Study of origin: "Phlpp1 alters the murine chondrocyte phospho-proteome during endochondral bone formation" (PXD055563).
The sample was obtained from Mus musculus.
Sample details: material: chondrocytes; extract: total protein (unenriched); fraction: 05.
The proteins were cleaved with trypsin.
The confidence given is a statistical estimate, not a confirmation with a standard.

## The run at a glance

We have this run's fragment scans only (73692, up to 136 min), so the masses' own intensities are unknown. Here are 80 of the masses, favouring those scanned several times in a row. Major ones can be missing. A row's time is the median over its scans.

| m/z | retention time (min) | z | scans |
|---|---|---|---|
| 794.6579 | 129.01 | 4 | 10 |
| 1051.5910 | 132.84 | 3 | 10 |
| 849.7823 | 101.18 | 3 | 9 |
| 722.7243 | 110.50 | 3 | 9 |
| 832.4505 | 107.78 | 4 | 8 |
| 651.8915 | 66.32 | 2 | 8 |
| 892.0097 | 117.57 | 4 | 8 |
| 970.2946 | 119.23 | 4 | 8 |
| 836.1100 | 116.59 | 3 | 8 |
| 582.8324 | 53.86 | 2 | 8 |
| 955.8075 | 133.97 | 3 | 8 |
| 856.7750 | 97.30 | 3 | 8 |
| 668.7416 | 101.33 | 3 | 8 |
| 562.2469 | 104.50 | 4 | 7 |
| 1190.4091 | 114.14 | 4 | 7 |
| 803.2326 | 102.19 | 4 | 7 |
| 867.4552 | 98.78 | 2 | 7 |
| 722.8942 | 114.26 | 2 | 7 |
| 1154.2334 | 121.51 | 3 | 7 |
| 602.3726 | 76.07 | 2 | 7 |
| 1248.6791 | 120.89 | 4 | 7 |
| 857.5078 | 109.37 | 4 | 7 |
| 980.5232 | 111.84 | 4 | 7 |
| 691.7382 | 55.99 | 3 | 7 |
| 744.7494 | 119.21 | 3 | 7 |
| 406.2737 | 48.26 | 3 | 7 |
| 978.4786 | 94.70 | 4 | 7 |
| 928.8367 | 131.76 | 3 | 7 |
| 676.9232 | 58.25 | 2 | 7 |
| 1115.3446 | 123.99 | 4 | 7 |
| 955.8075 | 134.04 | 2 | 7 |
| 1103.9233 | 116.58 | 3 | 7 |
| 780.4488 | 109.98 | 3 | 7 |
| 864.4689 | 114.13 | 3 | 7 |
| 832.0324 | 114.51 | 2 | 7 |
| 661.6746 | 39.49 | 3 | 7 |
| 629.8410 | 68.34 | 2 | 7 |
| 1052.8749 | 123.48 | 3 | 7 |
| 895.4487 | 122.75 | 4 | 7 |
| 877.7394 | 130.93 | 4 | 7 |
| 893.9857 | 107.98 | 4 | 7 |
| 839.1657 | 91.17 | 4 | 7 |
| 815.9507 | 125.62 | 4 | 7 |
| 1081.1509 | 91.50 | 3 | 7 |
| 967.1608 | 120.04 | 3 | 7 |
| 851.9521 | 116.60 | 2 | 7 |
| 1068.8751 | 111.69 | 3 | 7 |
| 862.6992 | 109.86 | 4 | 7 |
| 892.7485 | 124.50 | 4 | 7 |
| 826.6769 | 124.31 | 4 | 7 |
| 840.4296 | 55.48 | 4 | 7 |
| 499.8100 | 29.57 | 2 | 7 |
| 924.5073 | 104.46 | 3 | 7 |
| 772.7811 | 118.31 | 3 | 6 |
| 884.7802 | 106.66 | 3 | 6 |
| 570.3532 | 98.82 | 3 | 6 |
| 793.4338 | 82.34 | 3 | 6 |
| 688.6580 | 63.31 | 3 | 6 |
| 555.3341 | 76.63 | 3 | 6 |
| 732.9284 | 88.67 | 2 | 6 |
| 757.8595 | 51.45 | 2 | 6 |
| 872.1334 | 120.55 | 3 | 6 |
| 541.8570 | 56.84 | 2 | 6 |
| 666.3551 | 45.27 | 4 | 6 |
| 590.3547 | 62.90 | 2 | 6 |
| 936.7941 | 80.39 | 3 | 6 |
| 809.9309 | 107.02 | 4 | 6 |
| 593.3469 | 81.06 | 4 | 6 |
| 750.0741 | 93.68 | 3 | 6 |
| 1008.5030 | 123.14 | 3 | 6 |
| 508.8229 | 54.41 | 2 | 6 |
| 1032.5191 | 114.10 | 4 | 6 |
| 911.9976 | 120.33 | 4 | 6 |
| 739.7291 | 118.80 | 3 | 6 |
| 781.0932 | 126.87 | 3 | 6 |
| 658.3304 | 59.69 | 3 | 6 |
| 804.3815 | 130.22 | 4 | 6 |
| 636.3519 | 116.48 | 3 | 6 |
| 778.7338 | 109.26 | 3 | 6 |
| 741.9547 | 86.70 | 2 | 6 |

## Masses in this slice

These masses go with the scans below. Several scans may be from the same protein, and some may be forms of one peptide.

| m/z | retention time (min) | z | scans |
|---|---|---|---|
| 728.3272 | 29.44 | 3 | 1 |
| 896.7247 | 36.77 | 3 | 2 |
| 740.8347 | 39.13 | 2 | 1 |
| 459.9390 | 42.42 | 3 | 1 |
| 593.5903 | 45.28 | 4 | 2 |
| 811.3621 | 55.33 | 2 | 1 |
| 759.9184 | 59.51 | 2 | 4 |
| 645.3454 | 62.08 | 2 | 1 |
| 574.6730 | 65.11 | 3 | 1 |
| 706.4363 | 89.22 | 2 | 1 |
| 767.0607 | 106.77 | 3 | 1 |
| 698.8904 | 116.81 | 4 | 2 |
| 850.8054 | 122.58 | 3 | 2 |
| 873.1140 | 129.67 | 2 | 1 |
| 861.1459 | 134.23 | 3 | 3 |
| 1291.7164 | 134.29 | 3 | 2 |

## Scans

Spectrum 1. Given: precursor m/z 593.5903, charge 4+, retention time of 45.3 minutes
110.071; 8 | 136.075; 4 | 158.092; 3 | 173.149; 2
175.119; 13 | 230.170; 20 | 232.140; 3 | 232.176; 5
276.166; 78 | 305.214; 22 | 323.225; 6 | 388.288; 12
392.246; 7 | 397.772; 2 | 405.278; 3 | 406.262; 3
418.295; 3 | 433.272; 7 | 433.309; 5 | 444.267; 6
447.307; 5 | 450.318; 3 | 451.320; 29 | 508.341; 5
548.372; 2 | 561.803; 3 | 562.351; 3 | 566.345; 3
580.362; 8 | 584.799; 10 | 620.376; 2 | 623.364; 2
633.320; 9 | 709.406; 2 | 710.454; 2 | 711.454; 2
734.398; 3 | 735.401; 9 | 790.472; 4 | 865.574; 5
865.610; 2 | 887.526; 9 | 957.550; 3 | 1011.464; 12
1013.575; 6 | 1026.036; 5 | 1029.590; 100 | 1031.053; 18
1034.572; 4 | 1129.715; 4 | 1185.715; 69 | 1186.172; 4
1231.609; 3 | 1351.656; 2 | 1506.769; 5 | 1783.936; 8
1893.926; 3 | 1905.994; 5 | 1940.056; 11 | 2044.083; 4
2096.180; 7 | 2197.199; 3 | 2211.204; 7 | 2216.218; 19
Top hit: [+304.2071]-QK[+304.2071]PNDK[+304.2071]DELDTR, probability 0.99
From: Midasin (Mdn1, A2ANY6)
Labelled peaks: y1-NH3+ = 158.092, y1+ = 175.119, y2+ = 276.166, intact tag = 305.214, a1+ = 405.278, b1+ = 433.272, b8+++ = 623.364, y5+ = 633.320, b2+ = 865.574, precursor++ = 1186.172, y10+ = 1506.769, b10+ = 2096.180

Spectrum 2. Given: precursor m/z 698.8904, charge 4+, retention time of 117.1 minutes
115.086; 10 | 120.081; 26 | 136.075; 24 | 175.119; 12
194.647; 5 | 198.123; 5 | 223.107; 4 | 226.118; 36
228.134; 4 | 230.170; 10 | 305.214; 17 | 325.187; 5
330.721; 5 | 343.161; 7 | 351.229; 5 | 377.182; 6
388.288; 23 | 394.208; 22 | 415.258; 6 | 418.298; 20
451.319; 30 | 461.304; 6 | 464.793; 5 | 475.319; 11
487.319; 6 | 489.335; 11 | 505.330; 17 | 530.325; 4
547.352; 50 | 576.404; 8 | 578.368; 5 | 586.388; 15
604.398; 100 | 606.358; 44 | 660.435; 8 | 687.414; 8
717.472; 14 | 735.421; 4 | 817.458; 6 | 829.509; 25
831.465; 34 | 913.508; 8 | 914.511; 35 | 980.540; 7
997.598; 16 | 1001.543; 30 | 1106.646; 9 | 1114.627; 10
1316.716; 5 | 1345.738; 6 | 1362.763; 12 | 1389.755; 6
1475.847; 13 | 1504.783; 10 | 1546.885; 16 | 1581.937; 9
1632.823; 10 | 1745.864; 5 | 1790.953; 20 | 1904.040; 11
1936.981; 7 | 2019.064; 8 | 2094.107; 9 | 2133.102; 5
Top hit: NK[+304.2071]LNDLEDALQQAK[+304.2071]EDLAR, probability 0.99
From: Keratin, type II cytoskeletal 1 (KRT1, P04264, Homo sapiens) (or a close relative), a common contaminant
Labelled peaks: y1+ = 175.119, intact tag = 305.214, b3++ = 330.721, LND internal = 343.161, b2-NH3+ = 530.325, b2+ = 547.352, b3+ = 660.435, y12++ = 831.465, y7+ = 1106.646, y9-NH3+ = 1345.738, y9+ = 1362.763, y10+ = 1475.847, y11+ = 1546.885, y13+ = 1790.953, y14+ = 1904.040, y15+ = 2019.064, y16+ = 2133.102

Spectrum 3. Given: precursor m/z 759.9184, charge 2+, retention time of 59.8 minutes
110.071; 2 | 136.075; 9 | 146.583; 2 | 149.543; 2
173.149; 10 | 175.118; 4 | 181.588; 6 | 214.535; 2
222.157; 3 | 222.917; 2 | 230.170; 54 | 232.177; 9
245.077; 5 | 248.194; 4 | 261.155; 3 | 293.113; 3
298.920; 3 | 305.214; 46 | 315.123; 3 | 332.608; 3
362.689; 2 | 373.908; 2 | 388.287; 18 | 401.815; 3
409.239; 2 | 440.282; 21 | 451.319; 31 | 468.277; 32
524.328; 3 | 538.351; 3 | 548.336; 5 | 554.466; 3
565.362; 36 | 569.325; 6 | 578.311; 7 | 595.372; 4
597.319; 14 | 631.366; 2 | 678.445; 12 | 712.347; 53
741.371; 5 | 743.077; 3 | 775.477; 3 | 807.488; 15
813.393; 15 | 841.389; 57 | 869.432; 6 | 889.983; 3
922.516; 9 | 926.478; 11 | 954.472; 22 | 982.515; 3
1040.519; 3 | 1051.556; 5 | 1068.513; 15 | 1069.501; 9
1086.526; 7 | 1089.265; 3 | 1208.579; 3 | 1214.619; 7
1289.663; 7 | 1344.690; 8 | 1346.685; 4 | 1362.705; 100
Top hit: [+304.2071]-YEDEINK[+304.2071], probability 0.99
From: Keratin, type II cytoskeletal 1 (KRT1, P04264, Homo sapiens) (or a close relative), a common contaminant
Labelled peaks: immonium Y = 136.075, ED internal = 245.077, intact tag = 305.214, a1+ = 440.282, y1+ = 451.319, b1+ = 468.277, y2-NH3+ = 548.336, y2+ = 565.362, a2+ = 569.325, b2+ = 597.319, y3+ = 678.445, b3+ = 712.347, y4+ = 807.488, a4+ = 813.393, b4+ = 841.389, y5+ = 922.516, a5+ = 926.478, b5+ = 954.472, a6+ = 1040.519, y6+ = 1051.556, b6+ = 1068.513
Likely interfering peptide: [+304.2071]-GTDYQLSK[+304.2071] (2+), giving y2+ = 538.351, b3+ = 578.311, b4+ = 741.371, b5+ = 869.432, b6+ = 982.515

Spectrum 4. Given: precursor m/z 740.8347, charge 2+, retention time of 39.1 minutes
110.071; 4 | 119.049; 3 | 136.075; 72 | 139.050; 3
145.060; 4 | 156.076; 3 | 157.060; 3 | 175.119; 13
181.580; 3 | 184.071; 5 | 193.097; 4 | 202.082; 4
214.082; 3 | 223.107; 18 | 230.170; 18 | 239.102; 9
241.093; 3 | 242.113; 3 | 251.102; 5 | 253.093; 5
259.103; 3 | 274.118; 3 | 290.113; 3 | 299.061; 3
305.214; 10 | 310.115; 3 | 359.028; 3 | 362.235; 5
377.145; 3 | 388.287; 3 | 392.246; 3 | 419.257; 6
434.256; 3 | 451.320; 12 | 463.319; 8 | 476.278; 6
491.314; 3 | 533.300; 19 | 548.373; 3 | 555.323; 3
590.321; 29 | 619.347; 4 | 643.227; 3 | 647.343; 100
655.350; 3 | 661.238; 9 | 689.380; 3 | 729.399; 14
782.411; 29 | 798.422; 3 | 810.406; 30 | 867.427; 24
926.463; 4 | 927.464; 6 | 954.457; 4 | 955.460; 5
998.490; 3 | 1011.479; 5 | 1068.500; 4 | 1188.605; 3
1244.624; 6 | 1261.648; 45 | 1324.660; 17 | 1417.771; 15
Top hit: [+304.2071]-GGGGGGYGSGGSSYG, probability 0.99
From: Keratin, type II cytoskeletal 1 (KRT1, P04264, Homo sapiens) (or a close relative), a common contaminant
Labelled peaks: immonium Y = 136.075, GS internal = 145.060, GSG-H2O internal = 184.071, GSG internal = 202.082, SY-CO internal = 223.107, y2+ = 239.102, SY internal = 251.102, GSGG internal = 259.103, intact tag = 305.214, b1+ = 362.235, b2+ = 419.257, b3+ = 476.278, b4+ = 533.300, b5+ = 590.321, a6+ = 619.347, b6+ = 647.343, a7+ = 782.411, b7+ = 810.406, b8+ = 867.427, a9+ = 926.463, b9+ = 954.457, b9+ 13C = 955.460, b10+ = 1011.479, b11+ = 1068.500

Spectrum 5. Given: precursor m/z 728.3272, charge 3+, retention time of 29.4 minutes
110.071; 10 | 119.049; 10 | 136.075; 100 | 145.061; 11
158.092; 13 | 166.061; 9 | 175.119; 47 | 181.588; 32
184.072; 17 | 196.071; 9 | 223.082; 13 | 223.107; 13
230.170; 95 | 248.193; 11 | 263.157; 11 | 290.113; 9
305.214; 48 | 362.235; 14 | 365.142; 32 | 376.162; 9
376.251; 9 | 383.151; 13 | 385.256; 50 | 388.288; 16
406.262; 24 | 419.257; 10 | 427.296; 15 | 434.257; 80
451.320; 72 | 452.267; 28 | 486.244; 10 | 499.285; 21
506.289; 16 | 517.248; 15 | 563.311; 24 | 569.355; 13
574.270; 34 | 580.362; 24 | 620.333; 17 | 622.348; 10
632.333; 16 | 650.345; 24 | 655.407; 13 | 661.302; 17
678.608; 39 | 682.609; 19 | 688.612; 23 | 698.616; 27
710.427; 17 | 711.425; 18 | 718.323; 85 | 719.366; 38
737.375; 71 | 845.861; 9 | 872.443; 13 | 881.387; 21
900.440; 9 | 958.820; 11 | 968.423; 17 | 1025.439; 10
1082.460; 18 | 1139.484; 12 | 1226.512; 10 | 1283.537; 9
Top hit: [+304.2071]-GSGGSSYGSGGGSYGSGGGGGGGR, probability 0.99
From: Keratin, type II cytoskeletal 1 (KRT1, P04264, Homo sapiens) (or a close relative), a common contaminant
Labelled peaks: immonium Y = 136.075, y1-NH3+ = 158.092, y1+ = 175.119, intact tag = 305.214, b1+ = 362.235, b3+ = 506.289, y7+ = 517.248, b4+ = 563.311, y8+ = 574.270, a5+ = 622.348, b5-H2O+ = 632.333, b5+ = 650.345, y9+ = 661.302, y10+ = 718.323, b6-H2O+ = 719.366, b6+ = 737.375, a7+ = 872.443, y11+ = 881.387, b7+ = 900.440, y12+ = 968.423, y13+ = 1025.439, y14+ = 1082.460, y15+ = 1139.484, y16+ = 1226.512, y17+ = 1283.537

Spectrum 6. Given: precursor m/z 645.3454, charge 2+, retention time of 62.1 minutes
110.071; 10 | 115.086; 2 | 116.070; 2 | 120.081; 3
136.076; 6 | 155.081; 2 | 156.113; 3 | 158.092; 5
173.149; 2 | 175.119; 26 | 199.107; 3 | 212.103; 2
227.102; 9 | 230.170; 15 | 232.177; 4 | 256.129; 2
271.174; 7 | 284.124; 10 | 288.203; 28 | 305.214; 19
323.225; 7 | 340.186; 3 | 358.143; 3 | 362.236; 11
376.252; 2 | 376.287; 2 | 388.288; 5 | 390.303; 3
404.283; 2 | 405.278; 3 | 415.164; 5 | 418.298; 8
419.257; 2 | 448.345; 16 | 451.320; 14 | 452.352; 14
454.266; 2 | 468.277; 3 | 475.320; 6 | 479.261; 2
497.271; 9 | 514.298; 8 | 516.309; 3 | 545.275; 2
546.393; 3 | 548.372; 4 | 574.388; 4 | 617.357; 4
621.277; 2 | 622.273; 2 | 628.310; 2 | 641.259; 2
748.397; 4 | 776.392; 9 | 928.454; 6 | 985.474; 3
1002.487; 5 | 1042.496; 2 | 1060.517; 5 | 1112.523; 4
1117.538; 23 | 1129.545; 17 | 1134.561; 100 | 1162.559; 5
Top hit: [+304.2071]-GPGEMPEIR, probability 0.98
From: Midasin (Mdn1, A2ANY6)
Labelled peaks: y1-NH3+ = 158.092, y1+ = 175.119, y2-NH3+ = 271.174, PGE internal = 284.124, y2+ = 288.203, intact tag = 305.214, PEI internal = 340.186, EMP internal = 358.143, b1+ = 362.236, PGEM internal = 415.164, y4-NH3+ = 497.271, y4+ = 514.298, b3+ = 516.309, y5-NH3+ = 628.310, PGEMPE internal = 641.259, a5+ = 748.397, b5+ = 776.392, y8+ = 928.454, b7+ = 1002.487

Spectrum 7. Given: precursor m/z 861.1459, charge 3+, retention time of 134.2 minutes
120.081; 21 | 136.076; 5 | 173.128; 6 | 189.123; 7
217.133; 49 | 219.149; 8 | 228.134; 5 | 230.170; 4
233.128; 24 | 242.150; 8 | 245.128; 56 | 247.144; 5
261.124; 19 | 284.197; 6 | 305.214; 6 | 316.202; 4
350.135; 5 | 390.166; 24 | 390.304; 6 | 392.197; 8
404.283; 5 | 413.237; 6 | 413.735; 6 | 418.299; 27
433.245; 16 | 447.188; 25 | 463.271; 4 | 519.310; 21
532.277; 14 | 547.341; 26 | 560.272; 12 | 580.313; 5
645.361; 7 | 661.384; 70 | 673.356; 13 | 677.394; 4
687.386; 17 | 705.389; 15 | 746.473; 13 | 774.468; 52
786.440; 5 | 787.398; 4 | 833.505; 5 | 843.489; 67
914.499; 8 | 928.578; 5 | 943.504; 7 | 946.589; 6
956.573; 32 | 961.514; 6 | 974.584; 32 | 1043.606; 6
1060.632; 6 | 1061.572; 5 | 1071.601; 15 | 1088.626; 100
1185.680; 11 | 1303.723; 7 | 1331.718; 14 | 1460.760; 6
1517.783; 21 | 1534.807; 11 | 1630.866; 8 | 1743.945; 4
Top hit: [+304.2071]-LENLSLNPYEGLLLQFPFVA, probability 0.99
From: Amino acid transporter heavy chain SLC3A2 (Slc3a2, P10852)
Labelled peaks: immonium F = 120.081, immonium Y = 136.076, y2+ = 189.123, FP-CO internal = 217.133, FV-CO internal = 219.149, NL internal = 228.134, PY-CO internal = 233.128, LQ internal = 242.150, FP internal = 245.128, FV internal = 247.144, PY internal = 261.124, GLL internal = 284.197, intact tag = 305.214, YEG internal = 350.135, PYE internal = 390.166, a1+ = 390.304, FPF internal = 392.197, EGLL internal = 413.237, b1+ = 418.299, y4+ = 433.245, PYEG internal = 447.188, b2+ = 547.341, PYEGL internal = 560.272, y5+ = 580.313, b3+ = 661.384, PYEGLL internal = 673.356, a4+ = 746.473, b4+ = 774.468, b5-H2O+ = 843.489, a6+ = 946.589, b6-H2O+ = 956.573, b6+ = 974.584, a7+ = 1060.632, b7-NH3+ = 1071.601, b7+ = 1088.626, b8+ = 1185.680, b9-NH3+ = 1331.718, b10-NH3+ = 1460.760, b11-NH3+ = 1517.783, b11+ = 1534.807, b12-NH3+ = 1630.866, b13-NH3+ = 1743.945

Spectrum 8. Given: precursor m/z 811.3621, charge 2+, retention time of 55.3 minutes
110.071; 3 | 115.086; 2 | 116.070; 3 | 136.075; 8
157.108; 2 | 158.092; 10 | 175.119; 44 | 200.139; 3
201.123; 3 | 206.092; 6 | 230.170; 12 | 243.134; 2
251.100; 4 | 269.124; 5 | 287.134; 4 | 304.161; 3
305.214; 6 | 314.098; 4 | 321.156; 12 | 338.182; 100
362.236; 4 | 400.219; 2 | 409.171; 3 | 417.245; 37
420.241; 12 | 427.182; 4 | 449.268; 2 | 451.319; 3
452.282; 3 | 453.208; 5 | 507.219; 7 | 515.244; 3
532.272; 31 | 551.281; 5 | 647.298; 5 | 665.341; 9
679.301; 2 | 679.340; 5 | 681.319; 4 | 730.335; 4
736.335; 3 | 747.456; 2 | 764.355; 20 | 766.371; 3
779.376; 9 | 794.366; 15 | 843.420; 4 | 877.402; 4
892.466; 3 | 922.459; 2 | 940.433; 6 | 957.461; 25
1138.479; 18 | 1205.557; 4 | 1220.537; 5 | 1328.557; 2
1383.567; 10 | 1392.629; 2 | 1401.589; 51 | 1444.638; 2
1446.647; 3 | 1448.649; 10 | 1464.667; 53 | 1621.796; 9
Top hit: [+304.2071]-N[+0.9840]MQDM[+15.9949]VEDYR, probability 0.99
From: Keratin, type II cytoskeletal 1 (KRT1, P04264, Homo sapiens) (or a close relative), a common contaminant
Labelled peaks: immonium Y = 136.075, y1-H2O+ = 157.108, y1-NH3+ = 158.092, y1+ = 175.119, intact tag = 305.214, y2-NH3+ = 321.156, y2+ = 338.182, b1+ = 420.241, y3+ = 453.208, b2+ = 551.281, b3+ = 679.340, y5+ = 681.319, y6-CH4SO+ = 764.355, a4+ = 766.371, b4+ = 794.366, b5-CH4SO+ = 877.402, y9-CH4SO+ = 1138.479, b8-CH4SO+ = 1220.537

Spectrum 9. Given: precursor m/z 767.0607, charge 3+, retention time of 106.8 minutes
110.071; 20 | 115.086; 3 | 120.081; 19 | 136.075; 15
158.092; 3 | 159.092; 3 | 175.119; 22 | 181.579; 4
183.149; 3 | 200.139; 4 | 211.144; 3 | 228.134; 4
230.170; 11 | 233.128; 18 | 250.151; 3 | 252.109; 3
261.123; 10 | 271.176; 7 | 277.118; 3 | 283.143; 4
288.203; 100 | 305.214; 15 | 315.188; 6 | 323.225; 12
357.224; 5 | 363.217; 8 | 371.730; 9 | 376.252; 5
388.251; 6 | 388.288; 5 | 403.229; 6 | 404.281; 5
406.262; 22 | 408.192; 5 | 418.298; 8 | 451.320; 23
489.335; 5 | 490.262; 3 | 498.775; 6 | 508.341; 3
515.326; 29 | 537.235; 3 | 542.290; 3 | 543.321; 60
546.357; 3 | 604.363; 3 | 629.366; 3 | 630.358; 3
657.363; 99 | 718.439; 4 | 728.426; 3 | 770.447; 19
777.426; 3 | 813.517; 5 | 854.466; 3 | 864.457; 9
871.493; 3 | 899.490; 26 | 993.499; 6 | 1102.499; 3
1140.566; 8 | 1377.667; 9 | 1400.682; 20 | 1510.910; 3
Top hit: [+304.2071]-THNLEPYFESFINN[+0.9840]LR, probability 0.99
From: Keratin, type II cytoskeletal 1 (KRT1, P04264, Homo sapiens) (or a close relative), a common contaminant
Labelled peaks: immonium H = 110.071, immonium F = 120.081, immonium Y = 136.075, y1-NH3+ = 158.092, y1+ = 175.119, NL-CO internal = 200.139, NL internal = 228.134, PY-CO internal = 233.128, HN internal = 252.109, PY internal = 261.123, y2-NH3+ = 271.176, FE internal = 277.118, y2+ = 288.203, intact tag = 305.214, y3+ = 403.229, b1+ = 406.262, PYF internal = 408.192, b6-NH3++ = 490.262, b6++ = 498.775, a2+ = 515.326, EPYF internal = 537.235, b2+ = 543.321, a3+ = 629.366, y5+ = 630.358, b3+ = 657.363, b4+ = 770.447, y6+ = 777.426, y7+ = 864.457, a5+ = 871.493, b5+ = 899.490, y8+ = 993.499, y9+ = 1140.566, y11+ = 1400.682

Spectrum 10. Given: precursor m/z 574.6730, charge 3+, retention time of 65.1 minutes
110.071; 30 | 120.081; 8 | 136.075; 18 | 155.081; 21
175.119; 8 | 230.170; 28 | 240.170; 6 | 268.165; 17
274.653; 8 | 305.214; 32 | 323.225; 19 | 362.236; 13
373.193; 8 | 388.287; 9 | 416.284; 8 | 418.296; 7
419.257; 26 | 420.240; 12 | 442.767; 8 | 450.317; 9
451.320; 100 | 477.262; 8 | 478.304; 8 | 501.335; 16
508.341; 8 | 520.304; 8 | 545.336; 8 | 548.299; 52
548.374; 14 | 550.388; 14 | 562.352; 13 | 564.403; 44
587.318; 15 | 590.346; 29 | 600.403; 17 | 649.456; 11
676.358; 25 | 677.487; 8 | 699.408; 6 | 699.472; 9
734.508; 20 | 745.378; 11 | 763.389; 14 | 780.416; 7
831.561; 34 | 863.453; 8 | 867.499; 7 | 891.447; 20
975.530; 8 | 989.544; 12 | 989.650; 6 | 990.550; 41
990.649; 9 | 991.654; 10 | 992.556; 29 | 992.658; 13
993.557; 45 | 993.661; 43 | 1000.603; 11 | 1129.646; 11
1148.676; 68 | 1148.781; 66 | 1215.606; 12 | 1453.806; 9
Top hit: [+304.2071]-GGEQSQPGLLK[+304.2071], probability 0.99
From: Midasin (Mdn1, A2ANY6)
Labelled peaks: PGL internal = 268.165, intact tag = 305.214, b1+ = 362.236, y5++ = 416.284, b2+ = 419.257, y1+ = 451.320, a3+ = 520.304, b3+ = 548.299, y2+ = 564.403, b4+ = 676.358, y3+ = 677.487, y4+ = 734.508, b5-H2O+ = 745.378, b5+ = 763.389, y5+ = 831.561, a6+ = 863.453, b6+ = 891.447

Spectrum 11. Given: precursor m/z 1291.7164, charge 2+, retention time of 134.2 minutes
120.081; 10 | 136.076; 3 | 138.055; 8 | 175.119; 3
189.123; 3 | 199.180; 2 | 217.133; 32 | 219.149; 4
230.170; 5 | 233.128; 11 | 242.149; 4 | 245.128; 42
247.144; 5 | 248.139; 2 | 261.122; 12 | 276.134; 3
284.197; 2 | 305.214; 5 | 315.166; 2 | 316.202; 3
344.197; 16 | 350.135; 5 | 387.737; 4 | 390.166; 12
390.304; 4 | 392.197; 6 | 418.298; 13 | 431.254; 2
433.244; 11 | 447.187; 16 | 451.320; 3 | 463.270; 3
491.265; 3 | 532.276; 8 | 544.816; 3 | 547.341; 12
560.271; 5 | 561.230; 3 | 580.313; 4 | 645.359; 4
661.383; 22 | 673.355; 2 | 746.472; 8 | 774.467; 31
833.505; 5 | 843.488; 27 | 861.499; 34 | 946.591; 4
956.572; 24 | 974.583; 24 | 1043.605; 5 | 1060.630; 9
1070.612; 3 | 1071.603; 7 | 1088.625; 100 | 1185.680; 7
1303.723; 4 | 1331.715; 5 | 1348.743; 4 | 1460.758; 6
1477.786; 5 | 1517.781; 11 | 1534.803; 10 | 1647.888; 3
Top hit: [+304.2071]-LENLSLNPYEGLLLQFPFVA isolated at M+1, probability 0.99
From: Amino acid transporter heavy chain SLC3A2 (Slc3a2, P10852)
Labelled peaks: immonium F = 120.081, immonium Y = 136.076, y2+ = 189.123, FP-CO internal = 217.133, FV-CO internal = 219.149, PY-CO internal = 233.128, LQ internal = 242.149, FP internal = 245.128, FV internal = 247.144, QF-CO internal = 248.139, PY internal = 261.122, QF internal = 276.134, GLL internal = 284.197, intact tag = 305.214, NLS internal = 315.166, PFV internal = 344.197, YEG internal = 350.135, PYE internal = 390.166, a1+ = 390.304, FPF internal = 392.197, b1+ = 418.298, y4+ = 433.244, PYEG internal = 447.187, FPFV internal = 491.265, b2+ = 547.341, PYEGL internal = 560.271, y5+ = 580.313, b3+ = 661.383, PYEGLL internal = 673.355, a4+ = 746.472, b4+ = 774.467, a5+ = 833.505, b5-H2O+ = 843.488, b5+ = 861.499, a6+ = 946.591, b6-H2O+ = 956.572, b6+ = 974.583, a7+ = 1060.630, b7-H2O+ = 1070.612, b7-NH3+ = 1071.603, b7+ = 1088.625, b8+ = 1185.680, b9-NH3+ = 1331.715, b9+ = 1348.743, b10-NH3+ = 1460.758, b10+ = 1477.786, b11-NH3+ = 1517.781, b11+ = 1534.803, b12+ = 1647.888

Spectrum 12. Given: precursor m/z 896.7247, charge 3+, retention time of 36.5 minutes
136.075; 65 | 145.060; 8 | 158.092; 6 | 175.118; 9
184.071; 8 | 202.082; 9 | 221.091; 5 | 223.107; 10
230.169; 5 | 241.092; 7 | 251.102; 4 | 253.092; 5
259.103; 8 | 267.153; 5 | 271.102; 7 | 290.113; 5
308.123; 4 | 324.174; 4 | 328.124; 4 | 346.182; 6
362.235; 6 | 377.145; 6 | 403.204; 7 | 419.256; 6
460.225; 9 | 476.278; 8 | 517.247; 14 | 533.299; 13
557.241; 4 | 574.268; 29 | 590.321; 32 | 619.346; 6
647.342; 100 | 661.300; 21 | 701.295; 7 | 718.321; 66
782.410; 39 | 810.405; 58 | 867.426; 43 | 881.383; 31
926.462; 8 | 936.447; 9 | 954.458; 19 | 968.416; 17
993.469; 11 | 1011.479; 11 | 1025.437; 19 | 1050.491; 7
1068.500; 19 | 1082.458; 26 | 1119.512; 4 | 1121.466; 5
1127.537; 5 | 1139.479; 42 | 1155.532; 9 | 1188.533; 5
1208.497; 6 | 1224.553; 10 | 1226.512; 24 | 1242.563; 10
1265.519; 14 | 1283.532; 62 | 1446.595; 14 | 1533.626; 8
Compared with scan 5, this peptide measures about 505.19 Da heavier. Recurring here: that scan's y10+, y11+, y12+, y13+, y14+, y15+, y16+ and y17+. Shifted by that mass: scan 5's b3+ to 1011.479 (b10+ here), b4+ to 1068.500 (b11+ here), b5+ to 1155.532 (b12+ here), b6+ to 1242.563 (b13+ here).
Top hit: [+304.2071]-GGGGGGYGSGGSSYGSGGGSYGSGGGGGGGR, probability 0.99
From: Keratin, type II cytoskeletal 1 (KRT1, P04264, Homo sapiens) (or a close relative), a common contaminant
Labelled peaks: immonium Y = 136.075, GS internal = 145.060, y1-NH3+ = 158.092, y1+ = 175.118, GSG-H2O internal = 184.071, GSG internal = 202.082, GY internal = 221.091, SY-CO internal = 223.107, SY internal = 251.102, GSGG internal = 259.103, YGS-H2O internal = 290.113, YGS internal = 308.123, y4+ = 346.182, b1+ = 362.235, y5+ = 403.204, b2+ = 419.256, y6+ = 460.225, b3+ = 476.278, y7+ = 517.247, b4+ = 533.299, y8-NH3+ = 557.241, y8+ = 574.268, b5+ = 590.321, a6+ = 619.346, b6+ = 647.342, y9+ = 661.300, y10-NH3+ = 701.295, y10+ = 718.321, a7+ = 782.410, b7+ = 810.405, b8+ = 867.426, y11+ = 881.383, a9+ = 926.462, b9-H2O+ = 936.447, b9+ = 954.458, y12+ = 968.416, b10-H2O+ = 993.469, b10+ = 1011.479, y13+ = 1025.437, b11-H2O+ = 1050.491, b11+ = 1068.500, y14+ = 1082.458, y15-H2O+ = 1121.466, a12+ = 1127.537, y15+ = 1139.479, b12+ = 1155.532, y16-H2O+ = 1208.497, b13-H2O+ = 1224.553, y16+ = 1226.512, b13+ = 1242.563, y17-H2O+ = 1265.519, y17+ = 1283.532, y18+ = 1446.595, y19+ = 1533.626

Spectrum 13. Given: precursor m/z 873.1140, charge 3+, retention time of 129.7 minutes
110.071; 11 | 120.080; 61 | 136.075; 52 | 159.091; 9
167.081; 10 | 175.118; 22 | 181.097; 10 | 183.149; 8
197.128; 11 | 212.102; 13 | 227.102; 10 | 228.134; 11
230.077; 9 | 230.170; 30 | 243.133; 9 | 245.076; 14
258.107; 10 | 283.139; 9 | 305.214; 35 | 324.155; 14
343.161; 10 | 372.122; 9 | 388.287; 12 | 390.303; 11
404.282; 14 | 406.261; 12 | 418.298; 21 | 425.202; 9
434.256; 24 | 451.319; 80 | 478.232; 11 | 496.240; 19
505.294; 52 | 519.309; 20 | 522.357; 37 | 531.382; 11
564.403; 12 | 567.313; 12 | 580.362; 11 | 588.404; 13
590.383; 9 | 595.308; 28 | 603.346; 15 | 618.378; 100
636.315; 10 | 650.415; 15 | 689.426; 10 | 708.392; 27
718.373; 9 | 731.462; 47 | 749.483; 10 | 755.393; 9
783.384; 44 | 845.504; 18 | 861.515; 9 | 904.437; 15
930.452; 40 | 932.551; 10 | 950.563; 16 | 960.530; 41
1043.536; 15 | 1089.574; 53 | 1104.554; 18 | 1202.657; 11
Top hit: [+304.2071]-EDSFFLLDEISLADDSVLER, probability 0.99
From: Midasin (Mdn1, A2ANY6)
Labelled peaks: immonium F = 120.080, y1+ = 175.118, intact tag = 305.214, a1+ = 406.261, b1+ = 434.256, y5+ = 603.346, b3+ = 636.315, y6+ = 718.373, a4+ = 755.393, b4+ = 783.384, y8+ = 904.437, b5+ = 930.452, b6+ = 1043.536, y10+ = 1104.554

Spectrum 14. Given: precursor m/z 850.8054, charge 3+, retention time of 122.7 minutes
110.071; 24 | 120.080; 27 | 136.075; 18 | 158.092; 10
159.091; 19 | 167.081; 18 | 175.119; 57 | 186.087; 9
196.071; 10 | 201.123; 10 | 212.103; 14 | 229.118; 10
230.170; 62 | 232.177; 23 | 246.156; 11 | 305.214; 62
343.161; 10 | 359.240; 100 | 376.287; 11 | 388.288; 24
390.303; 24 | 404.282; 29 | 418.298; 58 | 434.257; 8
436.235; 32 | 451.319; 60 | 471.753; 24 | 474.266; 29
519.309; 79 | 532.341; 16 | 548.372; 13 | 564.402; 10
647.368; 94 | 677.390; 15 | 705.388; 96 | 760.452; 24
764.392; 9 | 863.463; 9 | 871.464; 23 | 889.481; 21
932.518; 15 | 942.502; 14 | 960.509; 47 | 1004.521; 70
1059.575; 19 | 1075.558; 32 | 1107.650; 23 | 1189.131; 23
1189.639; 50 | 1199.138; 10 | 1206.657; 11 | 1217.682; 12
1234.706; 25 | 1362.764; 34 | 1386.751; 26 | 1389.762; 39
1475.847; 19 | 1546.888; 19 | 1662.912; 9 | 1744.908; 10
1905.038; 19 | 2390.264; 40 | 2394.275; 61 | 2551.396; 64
Relative to scan 2, this peptide measures about 242.14 Da lighter. Shared peaks include that scan's y1+, y9+, y10+ and y11+. Moved by the same mass: scan 2's b3+ to 418.298 (b1+ here).
Top hit: [+304.2071]-LNDLEDALQQAK[+304.2071]EDLAR, probability 0.99
From: Keratin, type II cytoskeletal 1 (KRT1, P04264, Homo sapiens) (or a close relative), a common contaminant
Labelled peaks: y1-NH3+ = 158.092, y1+ = 175.119, y2+ = 246.156, intact tag = 305.214, NDL internal = 343.161, y3+ = 359.240, a1+ = 390.303, b1+ = 418.298, y4+ = 474.266, b2+ = 532.341, b3+ = 647.368, b4+ = 760.452, b6+ = 1004.521, b7+ = 1075.558, y8-NH3+ = 1217.682, y8+ = 1234.706, y9+ = 1362.764, y10+ = 1475.847, y11+ = 1546.888

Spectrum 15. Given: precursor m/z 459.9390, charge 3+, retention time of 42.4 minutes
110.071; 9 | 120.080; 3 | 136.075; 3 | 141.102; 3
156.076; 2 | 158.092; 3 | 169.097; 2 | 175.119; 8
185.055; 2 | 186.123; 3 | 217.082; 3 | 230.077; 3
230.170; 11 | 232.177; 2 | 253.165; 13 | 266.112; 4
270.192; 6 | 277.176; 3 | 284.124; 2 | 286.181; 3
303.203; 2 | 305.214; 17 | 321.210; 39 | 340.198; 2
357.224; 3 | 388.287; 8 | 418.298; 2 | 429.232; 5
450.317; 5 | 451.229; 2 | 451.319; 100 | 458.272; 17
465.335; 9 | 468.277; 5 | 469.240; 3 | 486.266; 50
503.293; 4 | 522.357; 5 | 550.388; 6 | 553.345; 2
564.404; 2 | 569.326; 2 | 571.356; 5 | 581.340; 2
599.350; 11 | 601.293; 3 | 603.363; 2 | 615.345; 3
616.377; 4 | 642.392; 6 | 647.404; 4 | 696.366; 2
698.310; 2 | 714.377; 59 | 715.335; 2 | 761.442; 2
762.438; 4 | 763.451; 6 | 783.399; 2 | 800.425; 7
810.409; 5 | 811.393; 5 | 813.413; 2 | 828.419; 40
Top hit: LRSEIDNVK[+304.2071], probability 0.99
From: Keratin, type II cytoskeletal 1 (KRT1, P04264, Homo sapiens) (or a close relative), a common contaminant
Labelled peaks: SE internal = 217.082, DN internal = 230.077, b2-NH3+ = 253.165, b2+ = 270.192, intact tag = 305.214, b3-NH3+ = 340.198, b3+ = 357.224, y1+ = 451.319, a4+ = 458.272, b4-NH3+ = 469.240, b4+ = 486.266, y2+ = 550.388, a5+ = 571.356, b5-H2O+ = 581.340, b5+ = 599.350, y3-NH3+ = 647.404, b6-H2O+ = 696.366, b6+ = 714.377, y4-H2O+ = 761.442, y4-NH3+ = 762.438, a7+ = 800.425, b7-H2O+ = 810.409, b7-NH3+ = 811.393, b7+ = 828.419

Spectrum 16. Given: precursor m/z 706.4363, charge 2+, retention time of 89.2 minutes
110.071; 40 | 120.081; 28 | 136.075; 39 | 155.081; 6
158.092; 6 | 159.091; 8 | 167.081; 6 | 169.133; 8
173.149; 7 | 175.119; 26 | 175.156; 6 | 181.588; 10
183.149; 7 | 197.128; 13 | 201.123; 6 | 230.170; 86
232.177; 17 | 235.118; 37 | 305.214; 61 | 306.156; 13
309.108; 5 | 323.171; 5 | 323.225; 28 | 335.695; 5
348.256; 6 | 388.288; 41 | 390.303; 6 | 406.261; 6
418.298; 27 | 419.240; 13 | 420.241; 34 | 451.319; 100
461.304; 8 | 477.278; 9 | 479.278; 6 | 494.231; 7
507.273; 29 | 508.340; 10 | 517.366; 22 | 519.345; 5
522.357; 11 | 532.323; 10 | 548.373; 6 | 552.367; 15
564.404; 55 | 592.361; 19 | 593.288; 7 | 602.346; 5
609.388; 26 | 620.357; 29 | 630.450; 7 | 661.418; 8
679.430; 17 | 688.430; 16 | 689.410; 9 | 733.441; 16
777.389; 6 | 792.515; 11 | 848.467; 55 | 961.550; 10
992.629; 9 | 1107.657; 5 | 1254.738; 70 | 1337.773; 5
Top hit: [+304.2071]-DSILDIK[+304.2071], probability 0.60 / [+304.2071]-DSLIDLK[+304.2071], probability 0.40
The sequence fits with Ile and with Leu.
From: Midasin (Mdn1, A2ANY6)
Labelled peaks for the first candidate: intact tag = 305.214, b1+ = 420.241, y1+ = 451.319, a2+ = 479.278, b2+ = 507.273, y2+ = 564.404, a3+ = 592.361, b3-H2O+ = 602.346, b3+ = 620.357, y3-H2O+ = 661.418, y3+ = 679.430, b4+ = 733.441, y4+ = 792.515, b5+ = 848.467, b6+ = 961.550, y6+ = 992.629

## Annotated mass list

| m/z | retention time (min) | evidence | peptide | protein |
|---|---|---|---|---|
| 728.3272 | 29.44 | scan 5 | [+304.2071]-GSGGSSYGSGGGSYGSGGGGGGGR | KRT1 of Homo sapiens (or a close relative), a contaminant |
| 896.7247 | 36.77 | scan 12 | [+304.2071]-GGGGGGYGSGGSSYGSGGGSYGSGGGGGGGR | KRT1 of Homo sapiens (or a close relative), a contaminant |
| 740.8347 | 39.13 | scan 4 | [+304.2071]-GGGGGGYGSGGSSYG | KRT1 of Homo sapiens (or a close relative), a contaminant |
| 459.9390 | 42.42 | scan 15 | LRSEIDNVK[+304.2071] | KRT1 of Homo sapiens (or a close relative), a contaminant |
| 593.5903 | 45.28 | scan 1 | [+304.2071]-QK[+304.2071]PNDK[+304.2071]DELDTR | Mdn1 |
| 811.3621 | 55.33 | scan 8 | [+304.2071]-N[+0.9840]MQDM[+15.9949]VEDYR | KRT1 of Homo sapiens (or a close relative), a contaminant |
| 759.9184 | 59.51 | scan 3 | [+304.2071]-YEDEINK[+304.2071] | KRT1 of Homo sapiens (or a close relative), a contaminant |
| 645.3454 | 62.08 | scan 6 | [+304.2071]-GPGEMPEIR | Mdn1 |
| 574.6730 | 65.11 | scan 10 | [+304.2071]-GGEQSQPGLLK[+304.2071] | Mdn1 |
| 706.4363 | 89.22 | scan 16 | [+304.2071]-DSILDIK[+304.2071] (I or L uncertain) | Mdn1 |
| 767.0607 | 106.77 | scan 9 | [+304.2071]-THNLEPYFESFINN[+0.9840]LR | KRT1 of Homo sapiens (or a close relative), a contaminant |
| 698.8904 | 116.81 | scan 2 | NK[+304.2071]LNDLEDALQQAK[+304.2071]EDLAR | KRT1 of Homo sapiens (or a close relative), a contaminant |
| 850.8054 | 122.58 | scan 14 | [+304.2071]-LNDLEDALQQAK[+304.2071]EDLAR | KRT1 of Homo sapiens (or a close relative), a contaminant |
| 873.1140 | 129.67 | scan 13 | [+304.2071]-EDSFFLLDEISLADDSVLER | Mdn1 |
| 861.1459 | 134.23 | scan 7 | [+304.2071]-LENLSLNPYEGLLLQFPFVA | Slc3a2 |
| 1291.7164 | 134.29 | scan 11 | [+304.2071]-LENLSLNPYEGLLLQFPFVA isolated at M+1 | Slc3a2 |

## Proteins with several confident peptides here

- Scans 1, 6, 10, 13 and 16: 5 peptides of Midasin (Mdn1, A2ANY6). These scans cover residues 776-786, 1430-1441, 1456-1475, 5528-5534 and 5540-5548 of its 5589 residues.
- Scans 2, 3, 4, 5, 8, 9, 12, 14 and 15: 9 peptides of Keratin, type II cytoskeletal 1 (KRT1, P04264, Homo sapiens), a common contaminant. These scans cover residues 224-239, 258-267, 270-276, 408-416, 442-460 and 519-549 of its 644 residues. 1 of the peptides could also come from a close relative.